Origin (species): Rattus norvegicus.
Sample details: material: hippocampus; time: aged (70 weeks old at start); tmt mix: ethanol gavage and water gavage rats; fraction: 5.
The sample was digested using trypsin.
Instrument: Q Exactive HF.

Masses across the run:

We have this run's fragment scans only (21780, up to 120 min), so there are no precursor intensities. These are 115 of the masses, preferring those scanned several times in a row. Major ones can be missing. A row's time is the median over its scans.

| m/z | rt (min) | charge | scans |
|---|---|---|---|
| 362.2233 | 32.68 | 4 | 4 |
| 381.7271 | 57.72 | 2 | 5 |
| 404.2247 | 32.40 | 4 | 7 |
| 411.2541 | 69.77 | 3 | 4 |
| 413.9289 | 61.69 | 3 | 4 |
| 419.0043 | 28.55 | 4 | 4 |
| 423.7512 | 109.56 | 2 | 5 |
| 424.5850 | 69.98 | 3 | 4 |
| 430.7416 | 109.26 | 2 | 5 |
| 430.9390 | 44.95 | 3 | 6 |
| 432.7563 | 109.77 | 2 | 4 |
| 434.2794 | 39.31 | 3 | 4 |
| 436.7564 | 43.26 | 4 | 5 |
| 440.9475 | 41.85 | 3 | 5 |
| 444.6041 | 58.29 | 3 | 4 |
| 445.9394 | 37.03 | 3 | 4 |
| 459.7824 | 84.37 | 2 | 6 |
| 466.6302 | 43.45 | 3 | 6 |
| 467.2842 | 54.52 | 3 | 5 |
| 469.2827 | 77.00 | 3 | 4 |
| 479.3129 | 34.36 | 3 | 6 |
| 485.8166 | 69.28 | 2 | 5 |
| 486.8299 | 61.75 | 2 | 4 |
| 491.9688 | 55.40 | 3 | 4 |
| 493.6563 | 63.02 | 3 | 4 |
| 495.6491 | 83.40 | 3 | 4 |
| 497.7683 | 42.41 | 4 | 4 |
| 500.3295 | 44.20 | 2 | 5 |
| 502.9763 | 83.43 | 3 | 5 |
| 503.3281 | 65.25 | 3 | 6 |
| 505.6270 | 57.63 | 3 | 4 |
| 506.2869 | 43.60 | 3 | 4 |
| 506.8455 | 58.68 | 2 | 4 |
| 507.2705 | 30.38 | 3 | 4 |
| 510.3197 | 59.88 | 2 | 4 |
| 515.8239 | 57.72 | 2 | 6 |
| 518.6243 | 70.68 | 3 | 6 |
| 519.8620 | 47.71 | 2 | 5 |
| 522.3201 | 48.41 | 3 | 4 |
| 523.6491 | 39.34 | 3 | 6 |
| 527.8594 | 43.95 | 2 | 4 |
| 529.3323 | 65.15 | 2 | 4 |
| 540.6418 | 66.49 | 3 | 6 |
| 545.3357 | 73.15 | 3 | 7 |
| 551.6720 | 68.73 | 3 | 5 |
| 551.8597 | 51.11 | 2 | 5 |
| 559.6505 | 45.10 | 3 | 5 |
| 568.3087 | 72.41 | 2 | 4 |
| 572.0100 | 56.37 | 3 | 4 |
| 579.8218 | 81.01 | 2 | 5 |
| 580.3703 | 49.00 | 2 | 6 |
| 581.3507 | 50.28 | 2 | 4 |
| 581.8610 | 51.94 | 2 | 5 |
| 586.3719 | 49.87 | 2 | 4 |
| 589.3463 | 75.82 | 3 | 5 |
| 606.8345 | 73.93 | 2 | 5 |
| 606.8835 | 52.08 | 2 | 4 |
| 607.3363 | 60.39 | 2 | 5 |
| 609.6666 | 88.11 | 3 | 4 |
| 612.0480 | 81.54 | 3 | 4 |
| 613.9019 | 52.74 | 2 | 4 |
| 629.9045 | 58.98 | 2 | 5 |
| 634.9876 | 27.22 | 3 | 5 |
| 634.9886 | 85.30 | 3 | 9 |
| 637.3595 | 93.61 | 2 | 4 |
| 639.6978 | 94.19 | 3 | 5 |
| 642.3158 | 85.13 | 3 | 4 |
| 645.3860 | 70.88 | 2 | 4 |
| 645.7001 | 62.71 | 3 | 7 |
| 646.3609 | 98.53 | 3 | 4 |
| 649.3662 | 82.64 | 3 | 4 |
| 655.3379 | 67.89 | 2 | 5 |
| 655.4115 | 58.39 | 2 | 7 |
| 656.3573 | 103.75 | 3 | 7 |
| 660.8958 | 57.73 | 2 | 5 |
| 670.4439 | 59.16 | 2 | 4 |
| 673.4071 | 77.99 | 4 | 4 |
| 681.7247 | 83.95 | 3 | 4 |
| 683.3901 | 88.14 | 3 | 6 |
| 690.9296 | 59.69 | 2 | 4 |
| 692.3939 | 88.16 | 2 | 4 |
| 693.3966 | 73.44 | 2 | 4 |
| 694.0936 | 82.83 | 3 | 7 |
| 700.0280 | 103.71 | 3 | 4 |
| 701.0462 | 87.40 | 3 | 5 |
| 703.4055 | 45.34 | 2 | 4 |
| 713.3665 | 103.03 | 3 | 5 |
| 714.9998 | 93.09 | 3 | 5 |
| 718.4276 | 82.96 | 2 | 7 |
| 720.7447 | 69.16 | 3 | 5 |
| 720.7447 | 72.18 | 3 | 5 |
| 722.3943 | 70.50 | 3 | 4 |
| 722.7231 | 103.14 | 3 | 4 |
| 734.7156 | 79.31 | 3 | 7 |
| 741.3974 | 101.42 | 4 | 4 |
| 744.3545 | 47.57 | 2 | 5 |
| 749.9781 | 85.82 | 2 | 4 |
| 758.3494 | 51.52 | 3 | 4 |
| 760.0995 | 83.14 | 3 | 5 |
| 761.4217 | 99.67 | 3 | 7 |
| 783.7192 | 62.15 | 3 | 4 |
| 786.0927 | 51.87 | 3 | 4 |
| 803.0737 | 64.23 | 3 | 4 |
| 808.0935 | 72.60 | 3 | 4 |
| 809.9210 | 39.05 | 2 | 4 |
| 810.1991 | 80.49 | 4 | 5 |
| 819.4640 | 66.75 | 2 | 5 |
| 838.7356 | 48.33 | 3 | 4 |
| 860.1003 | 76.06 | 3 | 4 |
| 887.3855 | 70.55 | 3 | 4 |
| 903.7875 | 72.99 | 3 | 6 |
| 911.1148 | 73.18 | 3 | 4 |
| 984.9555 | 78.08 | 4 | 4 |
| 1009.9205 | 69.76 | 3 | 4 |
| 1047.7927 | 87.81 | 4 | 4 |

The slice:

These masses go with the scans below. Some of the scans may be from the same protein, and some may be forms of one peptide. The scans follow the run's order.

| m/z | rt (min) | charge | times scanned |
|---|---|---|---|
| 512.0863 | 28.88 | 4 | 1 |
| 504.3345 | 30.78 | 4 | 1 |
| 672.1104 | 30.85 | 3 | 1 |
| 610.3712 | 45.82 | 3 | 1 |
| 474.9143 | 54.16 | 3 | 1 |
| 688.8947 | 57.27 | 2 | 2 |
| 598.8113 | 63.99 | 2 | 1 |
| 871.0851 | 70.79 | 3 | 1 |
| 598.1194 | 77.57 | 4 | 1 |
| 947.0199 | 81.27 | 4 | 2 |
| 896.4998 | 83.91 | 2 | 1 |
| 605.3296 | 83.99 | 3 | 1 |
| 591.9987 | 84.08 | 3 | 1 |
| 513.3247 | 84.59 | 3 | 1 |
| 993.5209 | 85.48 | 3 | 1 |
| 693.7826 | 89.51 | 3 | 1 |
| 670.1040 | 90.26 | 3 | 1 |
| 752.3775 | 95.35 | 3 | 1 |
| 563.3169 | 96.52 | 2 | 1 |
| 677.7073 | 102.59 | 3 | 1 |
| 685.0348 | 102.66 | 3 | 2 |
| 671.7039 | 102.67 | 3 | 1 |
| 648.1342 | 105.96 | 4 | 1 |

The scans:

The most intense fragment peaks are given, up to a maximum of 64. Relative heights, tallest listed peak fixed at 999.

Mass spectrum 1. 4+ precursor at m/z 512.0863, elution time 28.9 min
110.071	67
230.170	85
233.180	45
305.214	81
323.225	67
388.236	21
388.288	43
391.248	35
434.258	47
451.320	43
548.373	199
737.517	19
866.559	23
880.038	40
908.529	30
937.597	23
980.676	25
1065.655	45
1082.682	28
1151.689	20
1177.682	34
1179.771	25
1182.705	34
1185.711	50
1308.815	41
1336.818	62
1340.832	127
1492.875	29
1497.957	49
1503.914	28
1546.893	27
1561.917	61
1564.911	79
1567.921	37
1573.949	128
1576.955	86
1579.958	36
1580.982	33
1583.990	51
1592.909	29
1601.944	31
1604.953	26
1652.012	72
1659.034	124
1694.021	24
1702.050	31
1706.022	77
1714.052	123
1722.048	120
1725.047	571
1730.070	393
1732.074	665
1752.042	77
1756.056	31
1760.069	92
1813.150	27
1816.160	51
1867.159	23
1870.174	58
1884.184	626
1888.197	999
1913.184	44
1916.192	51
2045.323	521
Suggested sequence: [TMTpro]-K[TMTpro]EAQK[TMTpro]PK[TMTpro] (90%)
Explained peaks:
y1+ 451.320
y2+ 548.373
y3+ 980.676
y5+ 1179.771
y6+ 1308.815
b1+ 737.517
b2+ 866.559
b3+ 937.597
b4+ 1065.655
b5+ 1497.957
precursor+ 2045.323
tag ion 305.214

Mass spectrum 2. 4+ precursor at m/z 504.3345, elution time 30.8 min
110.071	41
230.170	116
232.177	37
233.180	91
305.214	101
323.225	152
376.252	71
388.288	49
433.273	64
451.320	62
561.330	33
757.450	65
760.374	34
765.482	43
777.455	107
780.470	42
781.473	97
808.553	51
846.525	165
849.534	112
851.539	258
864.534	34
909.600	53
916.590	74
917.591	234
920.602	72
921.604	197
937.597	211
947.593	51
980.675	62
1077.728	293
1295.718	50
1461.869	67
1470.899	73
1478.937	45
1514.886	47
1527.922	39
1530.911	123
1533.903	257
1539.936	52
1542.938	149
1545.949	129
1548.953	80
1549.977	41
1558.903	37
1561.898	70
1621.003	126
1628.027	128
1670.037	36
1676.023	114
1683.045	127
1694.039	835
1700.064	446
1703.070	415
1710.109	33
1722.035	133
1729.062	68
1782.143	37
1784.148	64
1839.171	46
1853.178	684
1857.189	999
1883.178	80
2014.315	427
Suggested sequence: [TMTpro]-AK[TMTpro]EPPK[TMTpro]K[TMTpro] (90%)
Explained peaks:
y1+ 451.320
y3+ 980.675
y4+ 1077.728
b1+ 376.252
b2+ 808.553
b3+ 937.597
a3+ 909.600
precursor+ 2014.315
tag ion 305.214

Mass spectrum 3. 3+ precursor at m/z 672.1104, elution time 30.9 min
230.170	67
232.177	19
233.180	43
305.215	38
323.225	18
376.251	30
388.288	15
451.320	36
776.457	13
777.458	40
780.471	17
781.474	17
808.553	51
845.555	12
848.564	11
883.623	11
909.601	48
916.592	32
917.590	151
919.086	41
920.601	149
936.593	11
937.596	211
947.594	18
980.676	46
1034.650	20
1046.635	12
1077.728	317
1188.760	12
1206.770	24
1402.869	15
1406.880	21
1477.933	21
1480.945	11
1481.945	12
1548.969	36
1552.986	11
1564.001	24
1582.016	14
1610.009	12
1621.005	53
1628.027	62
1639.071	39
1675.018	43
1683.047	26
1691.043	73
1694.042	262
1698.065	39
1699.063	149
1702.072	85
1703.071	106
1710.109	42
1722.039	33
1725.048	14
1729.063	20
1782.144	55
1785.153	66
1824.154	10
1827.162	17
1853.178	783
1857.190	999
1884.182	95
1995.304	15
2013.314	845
Same neutral mass as scan 2, at another charge and at about the same time. Shared peaks include that scan's b1+, b2+, b3+, y1+, y3+ and y4+.
Suggested sequence: [TMTpro]-AK[TMTpro]EPPK[TMTpro]K[TMTpro] (99%)
Explained peaks:
y1+ 451.320
y2+ 883.623
y3+ 980.676
y4+ 1077.728
y5+ 1206.770
y6+ 1639.071
b1+ 376.251
b2+ 808.553
b3+ 937.596
b4+ 1034.650
b6+ 1564.001
y5-H2O+ 1188.760
a3+ 909.601
tag ion 305.215

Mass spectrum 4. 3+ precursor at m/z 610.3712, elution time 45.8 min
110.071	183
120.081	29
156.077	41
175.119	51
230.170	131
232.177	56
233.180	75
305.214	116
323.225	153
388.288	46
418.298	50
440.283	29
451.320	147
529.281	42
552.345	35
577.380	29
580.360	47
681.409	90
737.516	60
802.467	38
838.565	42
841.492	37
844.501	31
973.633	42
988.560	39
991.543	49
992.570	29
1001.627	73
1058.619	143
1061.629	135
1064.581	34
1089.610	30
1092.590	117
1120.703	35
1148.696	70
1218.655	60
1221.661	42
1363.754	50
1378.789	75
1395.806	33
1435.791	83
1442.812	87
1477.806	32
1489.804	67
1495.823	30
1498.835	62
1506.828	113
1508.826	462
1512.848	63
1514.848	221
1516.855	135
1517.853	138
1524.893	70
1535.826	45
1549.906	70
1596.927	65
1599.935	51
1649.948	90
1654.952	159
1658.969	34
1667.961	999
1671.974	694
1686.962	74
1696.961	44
Suggested sequence: [TMTpro]-K[TMTpro]TYFTEK[TMTpro] (90%)
Explained peaks:
y1+ 451.320
y2+ 580.360
y3+ 681.409
y5+ 991.543
y6+ 1092.590
b1+ 737.516
b2+ 838.565
b3+ 1001.627
b4+ 1148.696
b6+ 1378.789
a3+ 973.633
a4+ 1120.703
F immonium 120.081
tag ion 305.214

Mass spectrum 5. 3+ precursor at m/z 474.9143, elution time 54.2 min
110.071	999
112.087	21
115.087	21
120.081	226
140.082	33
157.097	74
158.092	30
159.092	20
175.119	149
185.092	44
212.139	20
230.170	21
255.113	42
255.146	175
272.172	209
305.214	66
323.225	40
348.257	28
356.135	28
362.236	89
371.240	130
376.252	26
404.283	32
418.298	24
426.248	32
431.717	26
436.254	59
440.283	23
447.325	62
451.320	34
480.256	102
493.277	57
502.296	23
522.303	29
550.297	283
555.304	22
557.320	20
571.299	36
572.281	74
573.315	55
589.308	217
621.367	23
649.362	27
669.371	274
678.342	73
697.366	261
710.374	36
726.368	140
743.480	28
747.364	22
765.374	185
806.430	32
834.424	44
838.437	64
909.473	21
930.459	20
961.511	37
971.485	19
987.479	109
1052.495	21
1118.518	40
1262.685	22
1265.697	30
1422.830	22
Suggested sequence: [TMTpro]-MGGFHW[Dioxidation]VPR (90%)
Explained peaks:
y1+ 175.119
y2+ 272.172
y3+ 371.240
y4+ 589.308
y5+ 726.368
y7+ 930.459
y8+ 987.479
b1+ 436.254
b2+ 493.277
b3+ 550.297
b4+ 697.366
b5+ 834.424
b6+ 1052.495
y1-NH3+ 158.092
y2-NH3+ 255.146
y4-H2O+ 571.299
y4-NH3+ 572.281
a3+ 522.303
a4+ 669.371
a5+ 806.430
internal HW[Dioxidation] 356.135
H immonium 110.071
R-NH3 immonium 112.087
F immonium 120.081
W immonium 159.092
tag ion 305.214

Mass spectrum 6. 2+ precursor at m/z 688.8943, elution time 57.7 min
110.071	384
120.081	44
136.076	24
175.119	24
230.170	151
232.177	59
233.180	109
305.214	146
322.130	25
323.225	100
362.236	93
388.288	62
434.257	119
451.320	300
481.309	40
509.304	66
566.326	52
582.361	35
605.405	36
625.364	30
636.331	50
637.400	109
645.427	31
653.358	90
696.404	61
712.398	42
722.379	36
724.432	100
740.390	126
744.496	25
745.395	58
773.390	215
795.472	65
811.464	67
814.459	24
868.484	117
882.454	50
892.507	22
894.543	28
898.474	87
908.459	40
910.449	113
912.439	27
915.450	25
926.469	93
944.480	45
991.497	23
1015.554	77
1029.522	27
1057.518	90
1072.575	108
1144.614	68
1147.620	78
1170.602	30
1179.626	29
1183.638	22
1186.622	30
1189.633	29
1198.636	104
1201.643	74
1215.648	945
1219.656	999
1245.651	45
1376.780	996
Suggested sequence: [TMTpro]-GFGSSWK[TMTpro] (99%)
Explained peaks:
y1+ 451.320
y2+ 637.400
y3+ 724.432
y4+ 811.464
y5+ 868.484
y6+ 1015.554
b1+ 362.236
b2+ 509.304
b3+ 566.326
b4+ 653.358
b5+ 740.390
b6+ 926.469
b5-H2O+ 722.379
b6-H2O+ 908.459
a2+ 481.309
a4+ 625.364
a5+ 712.398
a6+ 898.474
precursor+ 1376.780
F immonium 120.081
tag ion 305.214

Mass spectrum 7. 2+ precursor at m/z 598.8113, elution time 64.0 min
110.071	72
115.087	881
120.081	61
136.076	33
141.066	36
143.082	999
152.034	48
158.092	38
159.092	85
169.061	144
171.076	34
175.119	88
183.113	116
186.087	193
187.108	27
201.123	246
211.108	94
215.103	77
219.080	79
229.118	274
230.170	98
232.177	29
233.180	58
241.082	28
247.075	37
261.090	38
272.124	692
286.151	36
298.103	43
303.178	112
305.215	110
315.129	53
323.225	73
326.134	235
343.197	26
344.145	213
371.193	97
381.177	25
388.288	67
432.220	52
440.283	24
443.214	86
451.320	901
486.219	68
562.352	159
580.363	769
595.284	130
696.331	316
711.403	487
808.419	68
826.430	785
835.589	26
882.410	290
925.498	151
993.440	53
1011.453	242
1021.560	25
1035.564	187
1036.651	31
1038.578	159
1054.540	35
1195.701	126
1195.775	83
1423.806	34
Suggested sequence: unassigned

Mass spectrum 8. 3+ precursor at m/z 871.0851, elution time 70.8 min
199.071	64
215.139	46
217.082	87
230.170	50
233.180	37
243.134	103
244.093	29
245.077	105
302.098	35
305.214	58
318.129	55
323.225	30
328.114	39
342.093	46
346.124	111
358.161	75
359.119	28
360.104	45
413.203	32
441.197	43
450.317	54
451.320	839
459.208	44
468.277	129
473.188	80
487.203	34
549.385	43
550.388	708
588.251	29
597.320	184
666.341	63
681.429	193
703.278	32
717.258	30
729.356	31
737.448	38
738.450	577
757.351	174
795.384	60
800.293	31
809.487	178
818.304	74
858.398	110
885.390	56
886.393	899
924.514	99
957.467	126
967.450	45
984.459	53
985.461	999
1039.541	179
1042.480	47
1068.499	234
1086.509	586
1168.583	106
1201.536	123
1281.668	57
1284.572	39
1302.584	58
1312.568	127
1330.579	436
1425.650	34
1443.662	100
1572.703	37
Suggested sequence: [TMTpro]-YEC[Carbamidomethyl]EVTN[Deamidated]ELEDDAGMVK[TMTpro] (99%)
Explained peaks:
y1+ 451.320
y2+ 550.388
y3+ 681.429
y4+ 738.450
y5+ 809.487
y6+ 924.514
y7+ 1039.541
y8+ 1168.583
y9+ 1281.668
b1+ 468.277
b2+ 597.320
b3+ 757.351
b4+ 886.393
b5+ 985.461
b6+ 1086.509
b7+ 1201.536
b8+ 1330.579
b9+ 1443.662
b10+ 1572.703
b5-H2O+ 967.450
b6-H2O+ 1068.499
b8-H2O+ 1312.568
b9-H2O+ 1425.650
a3+ 729.356
a4+ 858.398
a5+ 957.467
a8+ 1302.584
internal TN[Deamidated]-H2O 199.071
internal EL-CO 215.139
internal TN[Deamidated] 217.082
internal EL 243.134
internal DAG 244.093
internal N[Deamidated]E 245.077
internal DDA 302.098
internal TN[Deamidated]E-H2O 328.114
internal EDD-H2O 342.093
internal TN[Deamidated]E 346.124
internal N[Deamidated]EL 358.161
internal DDAG 359.119
internal EDD 360.104
internal TN[Deamidated]EL 459.208
internal LEDD 473.188
internal N[Deamidated]ELE 487.203
tag ion 305.214

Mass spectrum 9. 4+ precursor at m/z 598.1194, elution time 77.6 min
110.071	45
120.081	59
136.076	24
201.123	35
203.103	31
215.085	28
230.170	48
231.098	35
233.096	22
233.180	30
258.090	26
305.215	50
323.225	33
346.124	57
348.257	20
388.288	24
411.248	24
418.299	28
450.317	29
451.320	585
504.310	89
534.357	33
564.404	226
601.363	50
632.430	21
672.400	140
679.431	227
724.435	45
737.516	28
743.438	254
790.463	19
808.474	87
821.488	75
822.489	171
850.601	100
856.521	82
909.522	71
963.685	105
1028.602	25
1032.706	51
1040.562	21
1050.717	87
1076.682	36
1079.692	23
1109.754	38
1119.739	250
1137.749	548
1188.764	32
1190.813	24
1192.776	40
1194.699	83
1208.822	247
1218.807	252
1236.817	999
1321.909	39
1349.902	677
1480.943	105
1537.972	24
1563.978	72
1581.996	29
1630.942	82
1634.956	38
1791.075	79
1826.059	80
Suggested sequence: [TMTpro]-K[TMTpro]IISSVIMTEDIK[TMTpro] (99%)
Explained peaks:
y1+ 451.320
y2+ 564.404
y3+ 679.431
y4+ 808.474
y5+ 909.522
y6+ 1040.562
b1+ 737.516
b2+ 850.601
b3+ 963.685
b4+ 1050.717
b5+ 1137.749
b6+ 1236.817
b7+ 1349.902
b8+ 1480.943
b9+ 1581.996
b11+ 1826.059
y4-H2O+ 790.463
b4-H2O+ 1032.706
b5-H2O+ 1119.739
b6-H2O+ 1218.807
b9-H2O+ 1563.978
a5+ 1109.754
a6+ 1208.822
a7+ 1321.909
internal IS 201.123
internal TE-CO 203.103
internal MT-H2O 215.085
internal TE 231.098
internal MT 233.096
internal TED 346.124
tag ion 305.215

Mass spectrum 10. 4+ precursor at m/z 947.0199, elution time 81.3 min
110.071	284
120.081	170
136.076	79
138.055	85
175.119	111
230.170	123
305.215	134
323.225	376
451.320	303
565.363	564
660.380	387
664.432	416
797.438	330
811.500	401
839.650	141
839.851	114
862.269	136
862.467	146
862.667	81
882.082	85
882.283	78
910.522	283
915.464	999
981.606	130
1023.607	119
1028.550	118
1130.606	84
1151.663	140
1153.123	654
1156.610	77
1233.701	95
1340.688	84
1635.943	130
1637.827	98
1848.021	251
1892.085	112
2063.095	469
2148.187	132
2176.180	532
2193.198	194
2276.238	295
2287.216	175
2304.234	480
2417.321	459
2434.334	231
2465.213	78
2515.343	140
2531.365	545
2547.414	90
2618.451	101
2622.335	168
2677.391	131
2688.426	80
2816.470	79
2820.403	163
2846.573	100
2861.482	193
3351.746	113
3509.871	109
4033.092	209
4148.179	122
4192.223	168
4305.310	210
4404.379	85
Suggested sequence: [TMTpro]-AFHHLLQTLNRPDSELQLNTGNGLFVNK[TMTpro] (99%)
Explained peaks:
y1+ 451.320
y2+ 565.363
y3+ 664.432
y4+ 811.500
y6+ 981.606
b3+ 660.380
b4+ 797.438
b5+ 910.522
b6+ 1023.607
b7+ 1151.663
b11+ 1635.943
b13+ 1848.021
b17++ 1153.123
b23+ 2861.482
b17-H2O+ 2287.216
b19-NH3+ 2515.343
H immonium 110.071
F immonium 120.081
tag ion 305.215

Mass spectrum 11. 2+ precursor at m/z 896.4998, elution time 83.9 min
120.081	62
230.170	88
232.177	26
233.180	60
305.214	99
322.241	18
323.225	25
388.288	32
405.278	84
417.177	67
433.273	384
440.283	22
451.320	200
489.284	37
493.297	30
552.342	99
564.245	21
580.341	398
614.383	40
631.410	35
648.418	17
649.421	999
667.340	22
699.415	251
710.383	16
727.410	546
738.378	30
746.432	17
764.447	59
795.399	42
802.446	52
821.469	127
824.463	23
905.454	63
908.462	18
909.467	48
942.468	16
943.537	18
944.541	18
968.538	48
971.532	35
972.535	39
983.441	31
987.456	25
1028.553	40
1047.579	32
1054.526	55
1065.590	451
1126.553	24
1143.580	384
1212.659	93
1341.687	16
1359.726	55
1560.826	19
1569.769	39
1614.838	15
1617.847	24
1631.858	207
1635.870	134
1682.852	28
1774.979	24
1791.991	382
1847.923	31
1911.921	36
Suggested sequence: [TMTpro]-QFFPFGDPTK[TMTpro] (99%)
Explained peaks:
y1+ 451.320
y3+ 649.421
y4+ 764.447
y5+ 821.469
y6+ 968.538
y7+ 1065.590
y8+ 1212.659
y9+ 1359.726
b1+ 433.273
b2+ 580.341
b3+ 727.410
b4+ 824.463
b5+ 971.532
b6+ 1028.553
b7+ 1143.580
b9+ 1341.687
y3-H2O+ 631.410
y4-H2O+ 746.432
y7-H2O+ 1047.579
b3-NH3+ 710.383
b7-NH3+ 1126.553
a1+ 405.278
a2+ 552.342
a3+ 699.415
a5+ 943.537
precursor+ 1791.991
internal PFGD 417.177
F immonium 120.081
tag ion 305.214
a5+ isotope 944.541
b5+ isotope 972.535

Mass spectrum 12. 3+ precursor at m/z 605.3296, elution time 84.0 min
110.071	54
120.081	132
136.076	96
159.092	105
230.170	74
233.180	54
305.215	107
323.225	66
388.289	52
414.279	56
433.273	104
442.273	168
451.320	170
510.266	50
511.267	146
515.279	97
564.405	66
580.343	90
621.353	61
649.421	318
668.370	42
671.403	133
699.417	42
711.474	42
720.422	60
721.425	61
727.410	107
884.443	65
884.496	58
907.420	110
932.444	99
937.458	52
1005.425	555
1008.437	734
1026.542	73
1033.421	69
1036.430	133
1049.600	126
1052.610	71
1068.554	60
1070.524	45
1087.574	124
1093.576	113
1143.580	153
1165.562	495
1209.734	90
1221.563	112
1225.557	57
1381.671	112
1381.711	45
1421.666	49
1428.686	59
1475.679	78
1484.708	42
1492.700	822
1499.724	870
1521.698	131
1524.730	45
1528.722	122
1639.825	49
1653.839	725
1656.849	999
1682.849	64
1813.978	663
Relative to scan 11, this peptide measures about 21.98 Da heavier. The peaks in common include that scan's b1+, b2+, b3+, y1+ and y3+. Shifted by that mass: scan 11's b7+ to 1165.562, y7+ to 1087.574, y9+ to 1381.711.
Suggested sequence: [TMTpro]-QFFPFGDPTK[TMTpro] + a sodium ion in place of a proton (+21.982 Da) (site open) (90%)
Explained peaks:
y1+ 451.320
y3+ 649.421
y7+ 1087.574
y9+ 1381.711
b1+ 433.273
b2+ 580.343
b3+ 727.410
b7+ 1165.562
a3+ 699.417
precursor+ 1813.978
F immonium 120.081
tag ion 305.215

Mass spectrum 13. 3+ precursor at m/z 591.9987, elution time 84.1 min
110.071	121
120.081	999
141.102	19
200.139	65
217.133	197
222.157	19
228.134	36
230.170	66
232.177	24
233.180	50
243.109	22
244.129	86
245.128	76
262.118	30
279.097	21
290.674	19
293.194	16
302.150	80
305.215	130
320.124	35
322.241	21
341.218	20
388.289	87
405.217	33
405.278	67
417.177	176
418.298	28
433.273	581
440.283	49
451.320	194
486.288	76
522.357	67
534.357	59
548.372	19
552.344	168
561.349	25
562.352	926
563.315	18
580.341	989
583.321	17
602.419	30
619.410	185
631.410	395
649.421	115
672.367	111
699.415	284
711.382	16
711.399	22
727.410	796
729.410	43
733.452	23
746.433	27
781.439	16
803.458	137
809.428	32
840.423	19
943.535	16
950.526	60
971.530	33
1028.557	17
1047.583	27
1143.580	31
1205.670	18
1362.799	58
Relative to scan 11, the neutral mass is about 18.01 Da lighter. The peaks in common include that scan's b1+, b2+, b3+, b5+, b6+, b7+ and y1+. Moved by the same mass: scan 11's y3+ to 631.410, y4+ to 746.433, y5+ to 803.458, y6+ to 950.526, y7+ to 1047.583.
Suggested sequence: [TMTpro]-QFFPFGDPT[Dehydrated]K[TMTpro] (90%)
Explained peaks:
y1+ 451.320
y2+ 534.357
y3+ 631.410
y4+ 746.433
y5+ 803.458
y6+ 950.526
y7+ 1047.583
b1+ 433.273
b2+ 580.341
b3+ 727.410
b5+ 971.530
b6+ 1028.557
b7+ 1143.580
y4-NH3+ 729.410
b2-NH3+ 563.315
a1+ 405.278
a2+ 552.344
a3+ 699.415
a5+ 943.535
internal FP-CO 217.133
internal FP 245.128
internal PFG 302.150
internal FGD 320.124
internal PFGD 417.177
F immonium 120.081
tag ion 305.215

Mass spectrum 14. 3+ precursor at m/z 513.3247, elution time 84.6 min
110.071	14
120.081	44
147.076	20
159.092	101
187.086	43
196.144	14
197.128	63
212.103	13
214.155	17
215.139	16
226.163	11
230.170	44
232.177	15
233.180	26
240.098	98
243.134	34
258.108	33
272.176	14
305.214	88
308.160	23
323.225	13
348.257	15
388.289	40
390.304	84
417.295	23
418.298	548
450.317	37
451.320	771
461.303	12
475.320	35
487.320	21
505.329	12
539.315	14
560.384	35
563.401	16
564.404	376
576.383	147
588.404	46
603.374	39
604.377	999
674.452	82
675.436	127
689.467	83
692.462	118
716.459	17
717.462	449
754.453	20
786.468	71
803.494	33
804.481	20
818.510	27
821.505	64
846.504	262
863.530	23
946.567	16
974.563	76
Suggested sequence: [TMTpro]-LWIEQLK[TMTpro] (99%)
Explained peaks:
y1+ 451.320
y1++ 226.163
y2+ 564.404
y3+ 692.462
y4+ 821.505
b1+ 418.298
b2+ 604.377
b3+ 717.462
b4+ 846.504
b5+ 974.563
y3-H2O+ 674.452
y3-NH3+ 675.436
y4-H2O+ 803.494
y4-NH3+ 804.481
a1+ 390.304
a2+ 576.383
a3+ 689.467
a4+ 818.510
a5+ 946.567
internal IE-CO 215.139
internal EQ-H2O 240.098
internal IE 243.134
internal EQ 258.108
W immonium 159.092
tag ion 305.214

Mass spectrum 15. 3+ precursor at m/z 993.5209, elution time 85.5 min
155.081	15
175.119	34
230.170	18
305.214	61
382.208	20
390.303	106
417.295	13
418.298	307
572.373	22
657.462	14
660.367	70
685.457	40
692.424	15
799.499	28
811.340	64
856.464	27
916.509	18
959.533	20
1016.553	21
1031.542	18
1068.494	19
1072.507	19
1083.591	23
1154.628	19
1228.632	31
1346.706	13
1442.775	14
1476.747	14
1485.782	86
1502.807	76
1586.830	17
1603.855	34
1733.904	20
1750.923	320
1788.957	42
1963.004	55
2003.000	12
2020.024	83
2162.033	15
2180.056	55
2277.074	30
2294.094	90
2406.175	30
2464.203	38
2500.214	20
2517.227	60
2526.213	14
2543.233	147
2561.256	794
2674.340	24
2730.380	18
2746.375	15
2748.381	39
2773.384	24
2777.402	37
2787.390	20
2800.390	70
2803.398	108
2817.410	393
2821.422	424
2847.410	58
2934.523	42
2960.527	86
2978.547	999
Suggested sequence: [TMTpro]-LPGINC[Carbamidomethyl]GPDFTPSFANLGRPTLSSR (99%)
Explained peaks:
y1+ 175.119
y6+ 660.367
y14+ 1502.807
y15+ 1603.855
y16+ 1750.923
y18+ 1963.004
y19+ 2020.024
y20+ 2180.056
y21+ 2294.094
y23+ 2464.203
y24+ 2561.256
b1+ 418.298
b3+ 572.373
b4+ 685.457
b5+ 799.499
b6+ 959.533
b7+ 1016.553
b9+ 1228.632
b11+ 1476.747
y8-NH3+ 856.464
y10-NH3+ 1083.591
y11-NH3+ 1154.628
y14-NH3+ 1485.782
y15-NH3+ 1586.830
y16-NH3+ 1733.904
y19-NH3+ 2003.000
y20-H2O+ 2162.033
y21-NH3+ 2277.074
y24-H2O+ 2543.233
b24-NH3+ 2787.390
a1+ 390.303
a4+ 657.462
precursor+ 2978.547
internal PG 155.081
internal PGIN 382.208
tag ion 305.214

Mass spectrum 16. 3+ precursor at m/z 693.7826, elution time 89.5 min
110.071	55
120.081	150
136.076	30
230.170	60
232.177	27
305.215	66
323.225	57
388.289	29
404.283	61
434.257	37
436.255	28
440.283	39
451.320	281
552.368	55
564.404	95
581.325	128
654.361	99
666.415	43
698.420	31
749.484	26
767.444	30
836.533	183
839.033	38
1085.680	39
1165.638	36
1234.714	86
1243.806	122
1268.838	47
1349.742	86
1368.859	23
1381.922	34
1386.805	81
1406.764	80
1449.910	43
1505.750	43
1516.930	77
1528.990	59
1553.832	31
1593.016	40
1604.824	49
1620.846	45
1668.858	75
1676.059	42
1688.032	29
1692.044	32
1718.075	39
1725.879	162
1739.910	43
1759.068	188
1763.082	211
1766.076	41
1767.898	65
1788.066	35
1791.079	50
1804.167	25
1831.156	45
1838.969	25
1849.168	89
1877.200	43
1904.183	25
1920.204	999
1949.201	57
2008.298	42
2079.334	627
Suggested sequence: [TMTpro]-VFFLK[TMTpro]PLRPVALA (85%)
Explained peaks:
y8+ 836.533
y9+ 1268.838
y10+ 1381.922
y11+ 1528.990
y12+ 1676.059
b1+ 404.283
b3+ 698.420
b5+ 1243.806
b11+ 1877.200
b8-NH3+ 1593.016
precursor+ 2079.334
F immonium 120.081
tag ion 305.215

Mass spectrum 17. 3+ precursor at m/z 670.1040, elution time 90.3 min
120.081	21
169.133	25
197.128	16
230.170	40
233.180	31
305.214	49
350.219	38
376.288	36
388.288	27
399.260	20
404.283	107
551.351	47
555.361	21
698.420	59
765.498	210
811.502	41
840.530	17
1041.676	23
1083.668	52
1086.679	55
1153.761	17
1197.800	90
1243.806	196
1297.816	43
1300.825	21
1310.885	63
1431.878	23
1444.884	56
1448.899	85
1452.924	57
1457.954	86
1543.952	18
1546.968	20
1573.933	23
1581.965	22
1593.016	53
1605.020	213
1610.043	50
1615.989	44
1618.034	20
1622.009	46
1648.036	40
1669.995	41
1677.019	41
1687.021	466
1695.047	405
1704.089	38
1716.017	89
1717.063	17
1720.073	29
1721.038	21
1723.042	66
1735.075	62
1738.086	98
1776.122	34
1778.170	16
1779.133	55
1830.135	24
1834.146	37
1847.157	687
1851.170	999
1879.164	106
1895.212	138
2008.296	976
Against scan 16, the neutral mass is about 71.04 Da lighter. The peaks in common include scan 16's b1+, b3+ and b5+. Shifted by that mass: scan 16's y8+ to 765.498 (y7+ here), y9+ to 1197.800 (y8+ here), y10+ to 1310.885 (y9+ here), y11+ to 1457.954 (y10+ here), y12+ to 1605.020 (y11+ here).
Suggested sequence: [TMTpro]-VFFLK[TMTpro]PLRPVAL (99%)
Explained peaks:
y4+ 399.260
y5+ 555.361
y7+ 765.498
y8+ 1197.800
y9+ 1310.885
y10+ 1457.954
y11+ 1605.020
b1+ 404.283
b2+ 551.351
b3+ 698.420
b4+ 811.502
b5+ 1243.806
b8+ 1610.043
b8-NH3+ 1593.016
a1+ 376.288
precursor+ 2008.296
F immonium 120.081
tag ion 305.214

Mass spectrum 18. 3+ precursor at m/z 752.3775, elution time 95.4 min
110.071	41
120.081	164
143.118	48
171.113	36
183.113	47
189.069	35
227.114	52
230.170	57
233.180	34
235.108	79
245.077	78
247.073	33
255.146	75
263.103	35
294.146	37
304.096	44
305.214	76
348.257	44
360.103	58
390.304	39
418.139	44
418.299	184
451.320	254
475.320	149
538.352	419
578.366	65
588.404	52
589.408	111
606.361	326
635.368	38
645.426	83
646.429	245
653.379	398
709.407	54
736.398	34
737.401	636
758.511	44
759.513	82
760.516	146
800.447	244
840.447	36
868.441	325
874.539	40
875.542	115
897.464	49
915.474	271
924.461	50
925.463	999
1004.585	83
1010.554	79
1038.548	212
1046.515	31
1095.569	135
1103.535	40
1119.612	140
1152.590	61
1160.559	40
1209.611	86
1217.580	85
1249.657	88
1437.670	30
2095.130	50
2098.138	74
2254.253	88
Suggested sequence: [TMTpro]-LGMMMGLGGGMDFDSK[TMTpro] (99%)
Explained peaks:
y1+ 451.320
y2+ 538.352
y3+ 653.379
y4+ 800.447
y5+ 915.474
y6+ 1046.515
y7+ 1103.535
y8+ 1160.559
y9+ 1217.580
b1+ 418.299
b2+ 475.320
b3+ 606.361
b4+ 737.401
b5+ 868.441
b6+ 925.463
b7+ 1038.548
b8+ 1095.569
b9+ 1152.590
b10+ 1209.611
y3-H2O+ 635.368
y5-H2O+ 897.464
b12-H2O+ 1437.670
a1+ 390.304
a3+ 578.366
a4+ 709.407
a5+ 840.447
a7+ 1010.554
internal GL-CO 143.118
internal GL 171.113
internal GM 189.069
internal DF-CO 235.108
internal MD 247.073
internal DF 263.103
internal GMD 304.096
F immonium 120.081
tag ion 305.214

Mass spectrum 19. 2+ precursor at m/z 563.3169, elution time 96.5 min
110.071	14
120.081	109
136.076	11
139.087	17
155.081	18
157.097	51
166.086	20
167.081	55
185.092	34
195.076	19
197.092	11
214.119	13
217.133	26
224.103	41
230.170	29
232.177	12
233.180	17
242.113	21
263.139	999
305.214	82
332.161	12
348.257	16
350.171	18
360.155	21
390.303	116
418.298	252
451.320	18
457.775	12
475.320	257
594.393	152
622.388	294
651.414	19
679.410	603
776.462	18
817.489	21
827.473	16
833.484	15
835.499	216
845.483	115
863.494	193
Suggested sequence: [TMTpro]-IGFGPSPF (99%)
Explained peaks:
y1+ 166.086
y2+ 263.139
y3+ 350.171
b1+ 418.298
b2+ 475.320
b3+ 622.388
b4+ 679.410
b5+ 776.462
b6+ 863.494
y3-H2O+ 332.161
b6-H2O+ 845.483
a1+ 390.303
a3+ 594.393
a4+ 651.414
a6+ 835.499
internal GP 155.081
internal PS-CO 157.097
internal PS-H2O 167.081
internal PS 185.092
internal GPS-H2O 224.103
internal GPS 242.113
F immonium 120.081
tag ion 305.214

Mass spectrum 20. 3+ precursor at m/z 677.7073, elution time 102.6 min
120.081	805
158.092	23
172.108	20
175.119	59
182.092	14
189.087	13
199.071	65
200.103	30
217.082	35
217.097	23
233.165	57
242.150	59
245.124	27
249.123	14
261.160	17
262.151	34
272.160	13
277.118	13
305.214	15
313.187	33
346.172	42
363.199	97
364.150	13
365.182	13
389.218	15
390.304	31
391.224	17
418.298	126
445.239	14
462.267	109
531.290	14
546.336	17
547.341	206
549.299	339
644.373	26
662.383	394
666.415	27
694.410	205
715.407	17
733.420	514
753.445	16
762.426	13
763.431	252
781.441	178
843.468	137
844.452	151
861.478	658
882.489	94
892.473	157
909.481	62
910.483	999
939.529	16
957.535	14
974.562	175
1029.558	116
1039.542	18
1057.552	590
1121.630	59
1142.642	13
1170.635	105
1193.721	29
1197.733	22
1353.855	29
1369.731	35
Suggested sequence: [TMTpro]-IEFSEFIQALSVTSR (99%)
Explained peaks:
y1+ 175.119
y2+ 262.151
y3+ 363.199
y4+ 462.267
y5+ 549.299
y6+ 662.383
y7+ 733.420
y8+ 861.478
y9+ 974.562
y10+ 1121.630
b1+ 418.298
b2+ 547.341
b3+ 694.410
b4+ 781.441
b5+ 910.483
b6+ 1057.552
b7+ 1170.635
b9+ 1369.731
y1-NH3+ 158.092
y2-NH3+ 245.124
y3-NH3+ 346.172
y4-NH3+ 445.239
y5-H2O+ 531.290
y6-H2O+ 644.373
y7-H2O+ 715.407
y8-H2O+ 843.468
y8-NH3+ 844.452
y9-NH3+ 957.535
b4-H2O+ 763.431
b5-H2O+ 892.473
b6-H2O+ 1039.542
a1+ 390.304
a3+ 666.415
a4+ 753.445
a5+ 882.489
a6+ 1029.558
a7+ 1142.642
internal QA-CO 172.108
internal TS 189.087
internal SE-H2O 199.071
internal QA 200.103
internal SE 217.082
internal FI-CO 233.165
internal IQ 242.150
internal EF-CO 249.123
internal FI 261.160
internal ALS 272.160
internal EF 277.118
internal IQA 313.187
internal EFS 364.150
internal FIQ 389.218
F immonium 120.081
tag ion 305.214

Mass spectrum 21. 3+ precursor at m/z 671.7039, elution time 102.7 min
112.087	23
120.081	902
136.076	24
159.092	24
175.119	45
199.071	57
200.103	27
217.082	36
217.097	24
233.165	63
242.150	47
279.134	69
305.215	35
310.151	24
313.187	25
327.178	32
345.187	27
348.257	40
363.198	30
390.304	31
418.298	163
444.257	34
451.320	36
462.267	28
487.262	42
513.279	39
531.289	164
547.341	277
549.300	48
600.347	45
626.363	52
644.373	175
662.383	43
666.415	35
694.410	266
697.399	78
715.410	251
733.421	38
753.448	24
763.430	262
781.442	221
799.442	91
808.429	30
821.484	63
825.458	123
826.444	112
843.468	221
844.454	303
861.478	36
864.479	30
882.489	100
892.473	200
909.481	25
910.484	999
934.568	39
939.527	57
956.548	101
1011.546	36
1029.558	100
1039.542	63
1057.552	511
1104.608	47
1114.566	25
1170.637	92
Suggested sequence: unidentified

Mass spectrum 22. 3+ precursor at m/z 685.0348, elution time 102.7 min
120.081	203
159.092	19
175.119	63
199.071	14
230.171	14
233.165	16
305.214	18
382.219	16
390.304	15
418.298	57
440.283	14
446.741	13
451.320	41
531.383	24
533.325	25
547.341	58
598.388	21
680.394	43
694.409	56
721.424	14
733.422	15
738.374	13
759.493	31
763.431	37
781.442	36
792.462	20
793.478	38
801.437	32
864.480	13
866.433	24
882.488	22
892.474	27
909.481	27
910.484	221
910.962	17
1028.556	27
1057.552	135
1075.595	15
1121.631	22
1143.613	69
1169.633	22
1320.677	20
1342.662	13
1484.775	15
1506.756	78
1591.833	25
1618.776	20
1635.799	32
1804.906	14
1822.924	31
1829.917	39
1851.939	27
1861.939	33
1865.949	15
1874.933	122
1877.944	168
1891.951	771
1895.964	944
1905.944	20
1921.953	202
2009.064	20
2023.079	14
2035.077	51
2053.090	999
Suggested sequence: unknown

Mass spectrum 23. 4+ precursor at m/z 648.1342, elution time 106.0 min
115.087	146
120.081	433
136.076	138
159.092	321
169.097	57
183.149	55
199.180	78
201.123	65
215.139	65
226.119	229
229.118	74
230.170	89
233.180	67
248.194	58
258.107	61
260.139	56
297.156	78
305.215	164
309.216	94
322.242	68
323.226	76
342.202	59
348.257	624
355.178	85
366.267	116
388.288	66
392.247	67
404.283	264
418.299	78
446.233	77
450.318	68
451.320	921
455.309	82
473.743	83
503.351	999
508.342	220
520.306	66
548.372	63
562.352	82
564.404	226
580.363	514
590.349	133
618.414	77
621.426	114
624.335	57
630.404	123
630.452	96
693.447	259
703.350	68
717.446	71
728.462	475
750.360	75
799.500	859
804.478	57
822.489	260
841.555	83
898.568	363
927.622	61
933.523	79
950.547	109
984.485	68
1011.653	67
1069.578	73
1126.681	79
Suggested sequence: [TMTpro]-VVPQAVLDLLTWQELEK[TMTpro] (99%)
Explained peaks:
y1+ 451.320
y2+ 580.363
y3+ 693.447
y4+ 822.489
y5+ 950.547
b1+ 404.283
b2+ 503.351
b4+ 728.462
b5+ 799.500
b6+ 898.568
b7+ 1011.653
b8+ 1126.681
y2-H2O+ 562.352
y4-H2O+ 804.478
y5-NH3+ 933.523
internal LD-CO 201.123
internal LT 215.139
internal PQ 226.119
internal LD 229.118
internal QE 258.107
internal PQA 297.156
internal LDL 342.202
internal PQAVLD 624.335
W immonium 159.092
tag ion 305.215

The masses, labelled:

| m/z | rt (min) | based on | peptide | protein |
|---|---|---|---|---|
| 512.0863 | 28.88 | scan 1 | [TMTpro]-K[TMTpro]EAQK[TMTpro]PK[TMTpro] | Nefh |
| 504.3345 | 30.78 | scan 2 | [TMTpro]-AK[TMTpro]EPPK[TMTpro]K[TMTpro] | Nefh |
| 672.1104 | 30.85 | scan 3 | [TMTpro]-AK[TMTpro]EPPK[TMTpro]K[TMTpro] | Nefh |
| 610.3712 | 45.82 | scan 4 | [TMTpro]-K[TMTpro]TYFTEK[TMTpro] | Ncs1 |
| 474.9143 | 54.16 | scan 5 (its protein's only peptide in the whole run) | [TMTpro]-MGGFHW[Dioxidation]VPR | Tceal5 (rests on one peptide) |
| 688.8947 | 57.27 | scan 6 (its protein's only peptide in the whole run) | [TMTpro]-GFGSSWK[TMTpro] | Vps52 (rests on one peptide) |
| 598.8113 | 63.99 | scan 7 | unknown | - |
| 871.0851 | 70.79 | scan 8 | [TMTpro]-YEC[Carbamidomethyl]EVTN[Deamidated]ELEDDAGMVK[TMTpro] | Hapln4 |
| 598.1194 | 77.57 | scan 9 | [TMTpro]-K[TMTpro]IISSVIMTEDIK[TMTpro] | Eif4g1 |
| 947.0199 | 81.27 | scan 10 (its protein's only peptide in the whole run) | [TMTpro]-AFHHLLQTLNRPDSELQLNTGNGLFVNK[TMTpro] | Serpina1 (rests on one peptide) |
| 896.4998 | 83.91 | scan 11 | [TMTpro]-QFFPFGDPTK[TMTpro] | Ncs1 |
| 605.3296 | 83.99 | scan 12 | [TMTpro]-QFFPFGDPTK[TMTpro] plus a sodium ion in place of a proton (+21.982 Da), site not determined | Ncs1 |
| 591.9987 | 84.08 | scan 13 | [TMTpro]-QFFPFGDPT[Dehydrated]K[TMTpro] | Ncs1 |
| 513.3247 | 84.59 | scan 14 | [TMTpro]-LWIEQLK[TMTpro] | Slitrk5 |
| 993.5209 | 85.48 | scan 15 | [TMTpro]-LPGINC[Carbamidomethyl]GPDFTPSFANLGRPTLSSR | Eif4g1 |
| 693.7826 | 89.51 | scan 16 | [TMTpro]-VFFLK[TMTpro]PLRPVALA | Hapln4 |
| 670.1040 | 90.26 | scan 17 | [TMTpro]-VFFLK[TMTpro]PLRPVAL | Hapln4 |
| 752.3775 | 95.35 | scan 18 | [TMTpro]-LGMMMGLGGGMDFDSK[TMTpro] | Sirt2 |
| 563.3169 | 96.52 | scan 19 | [TMTpro]-IGFGPSPF | Nefh |
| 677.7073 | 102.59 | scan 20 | [TMTpro]-IEFSEFIQALSVTSR | Ncs1 |
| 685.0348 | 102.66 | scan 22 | unknown | - |
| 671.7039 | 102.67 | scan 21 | unknown | - |
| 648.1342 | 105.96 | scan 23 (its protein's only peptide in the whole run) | [TMTpro]-VVPQAVLDLLTWQELEK[TMTpro] | Hectd3 (rests on one peptide) |

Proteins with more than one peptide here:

- Scans 1, 2, 3 and 19: 3 peptides of Neurofilament heavy polypeptide (Nefh, P16884). These scans cover residues 409-416, 887-893 and 917-923 of its 1072 residues.
- Scans 4, 11, 12, 13 and 20: 3 peptides of Neuronal calcium sensor 1 (Ncs1, P62168). These scans cover residues 19-25, 54-63 and 80-94 of its 190 residues.
- Scans 8, 16 and 17: 3 peptides of Hyaluronan and proteoglycan link protein 4 (Hapln4, A0ABK0LGA2). These scans cover residues 251-267 and 382-394 of its 509 residues.
- Scans 9 and 15: 2 peptides of Eukaryotic translation initiation factor 4 gamma 1 (Eif4g1, D3ZU13). These scans cover residues 659-683 and 717-729 of its 1599 residues.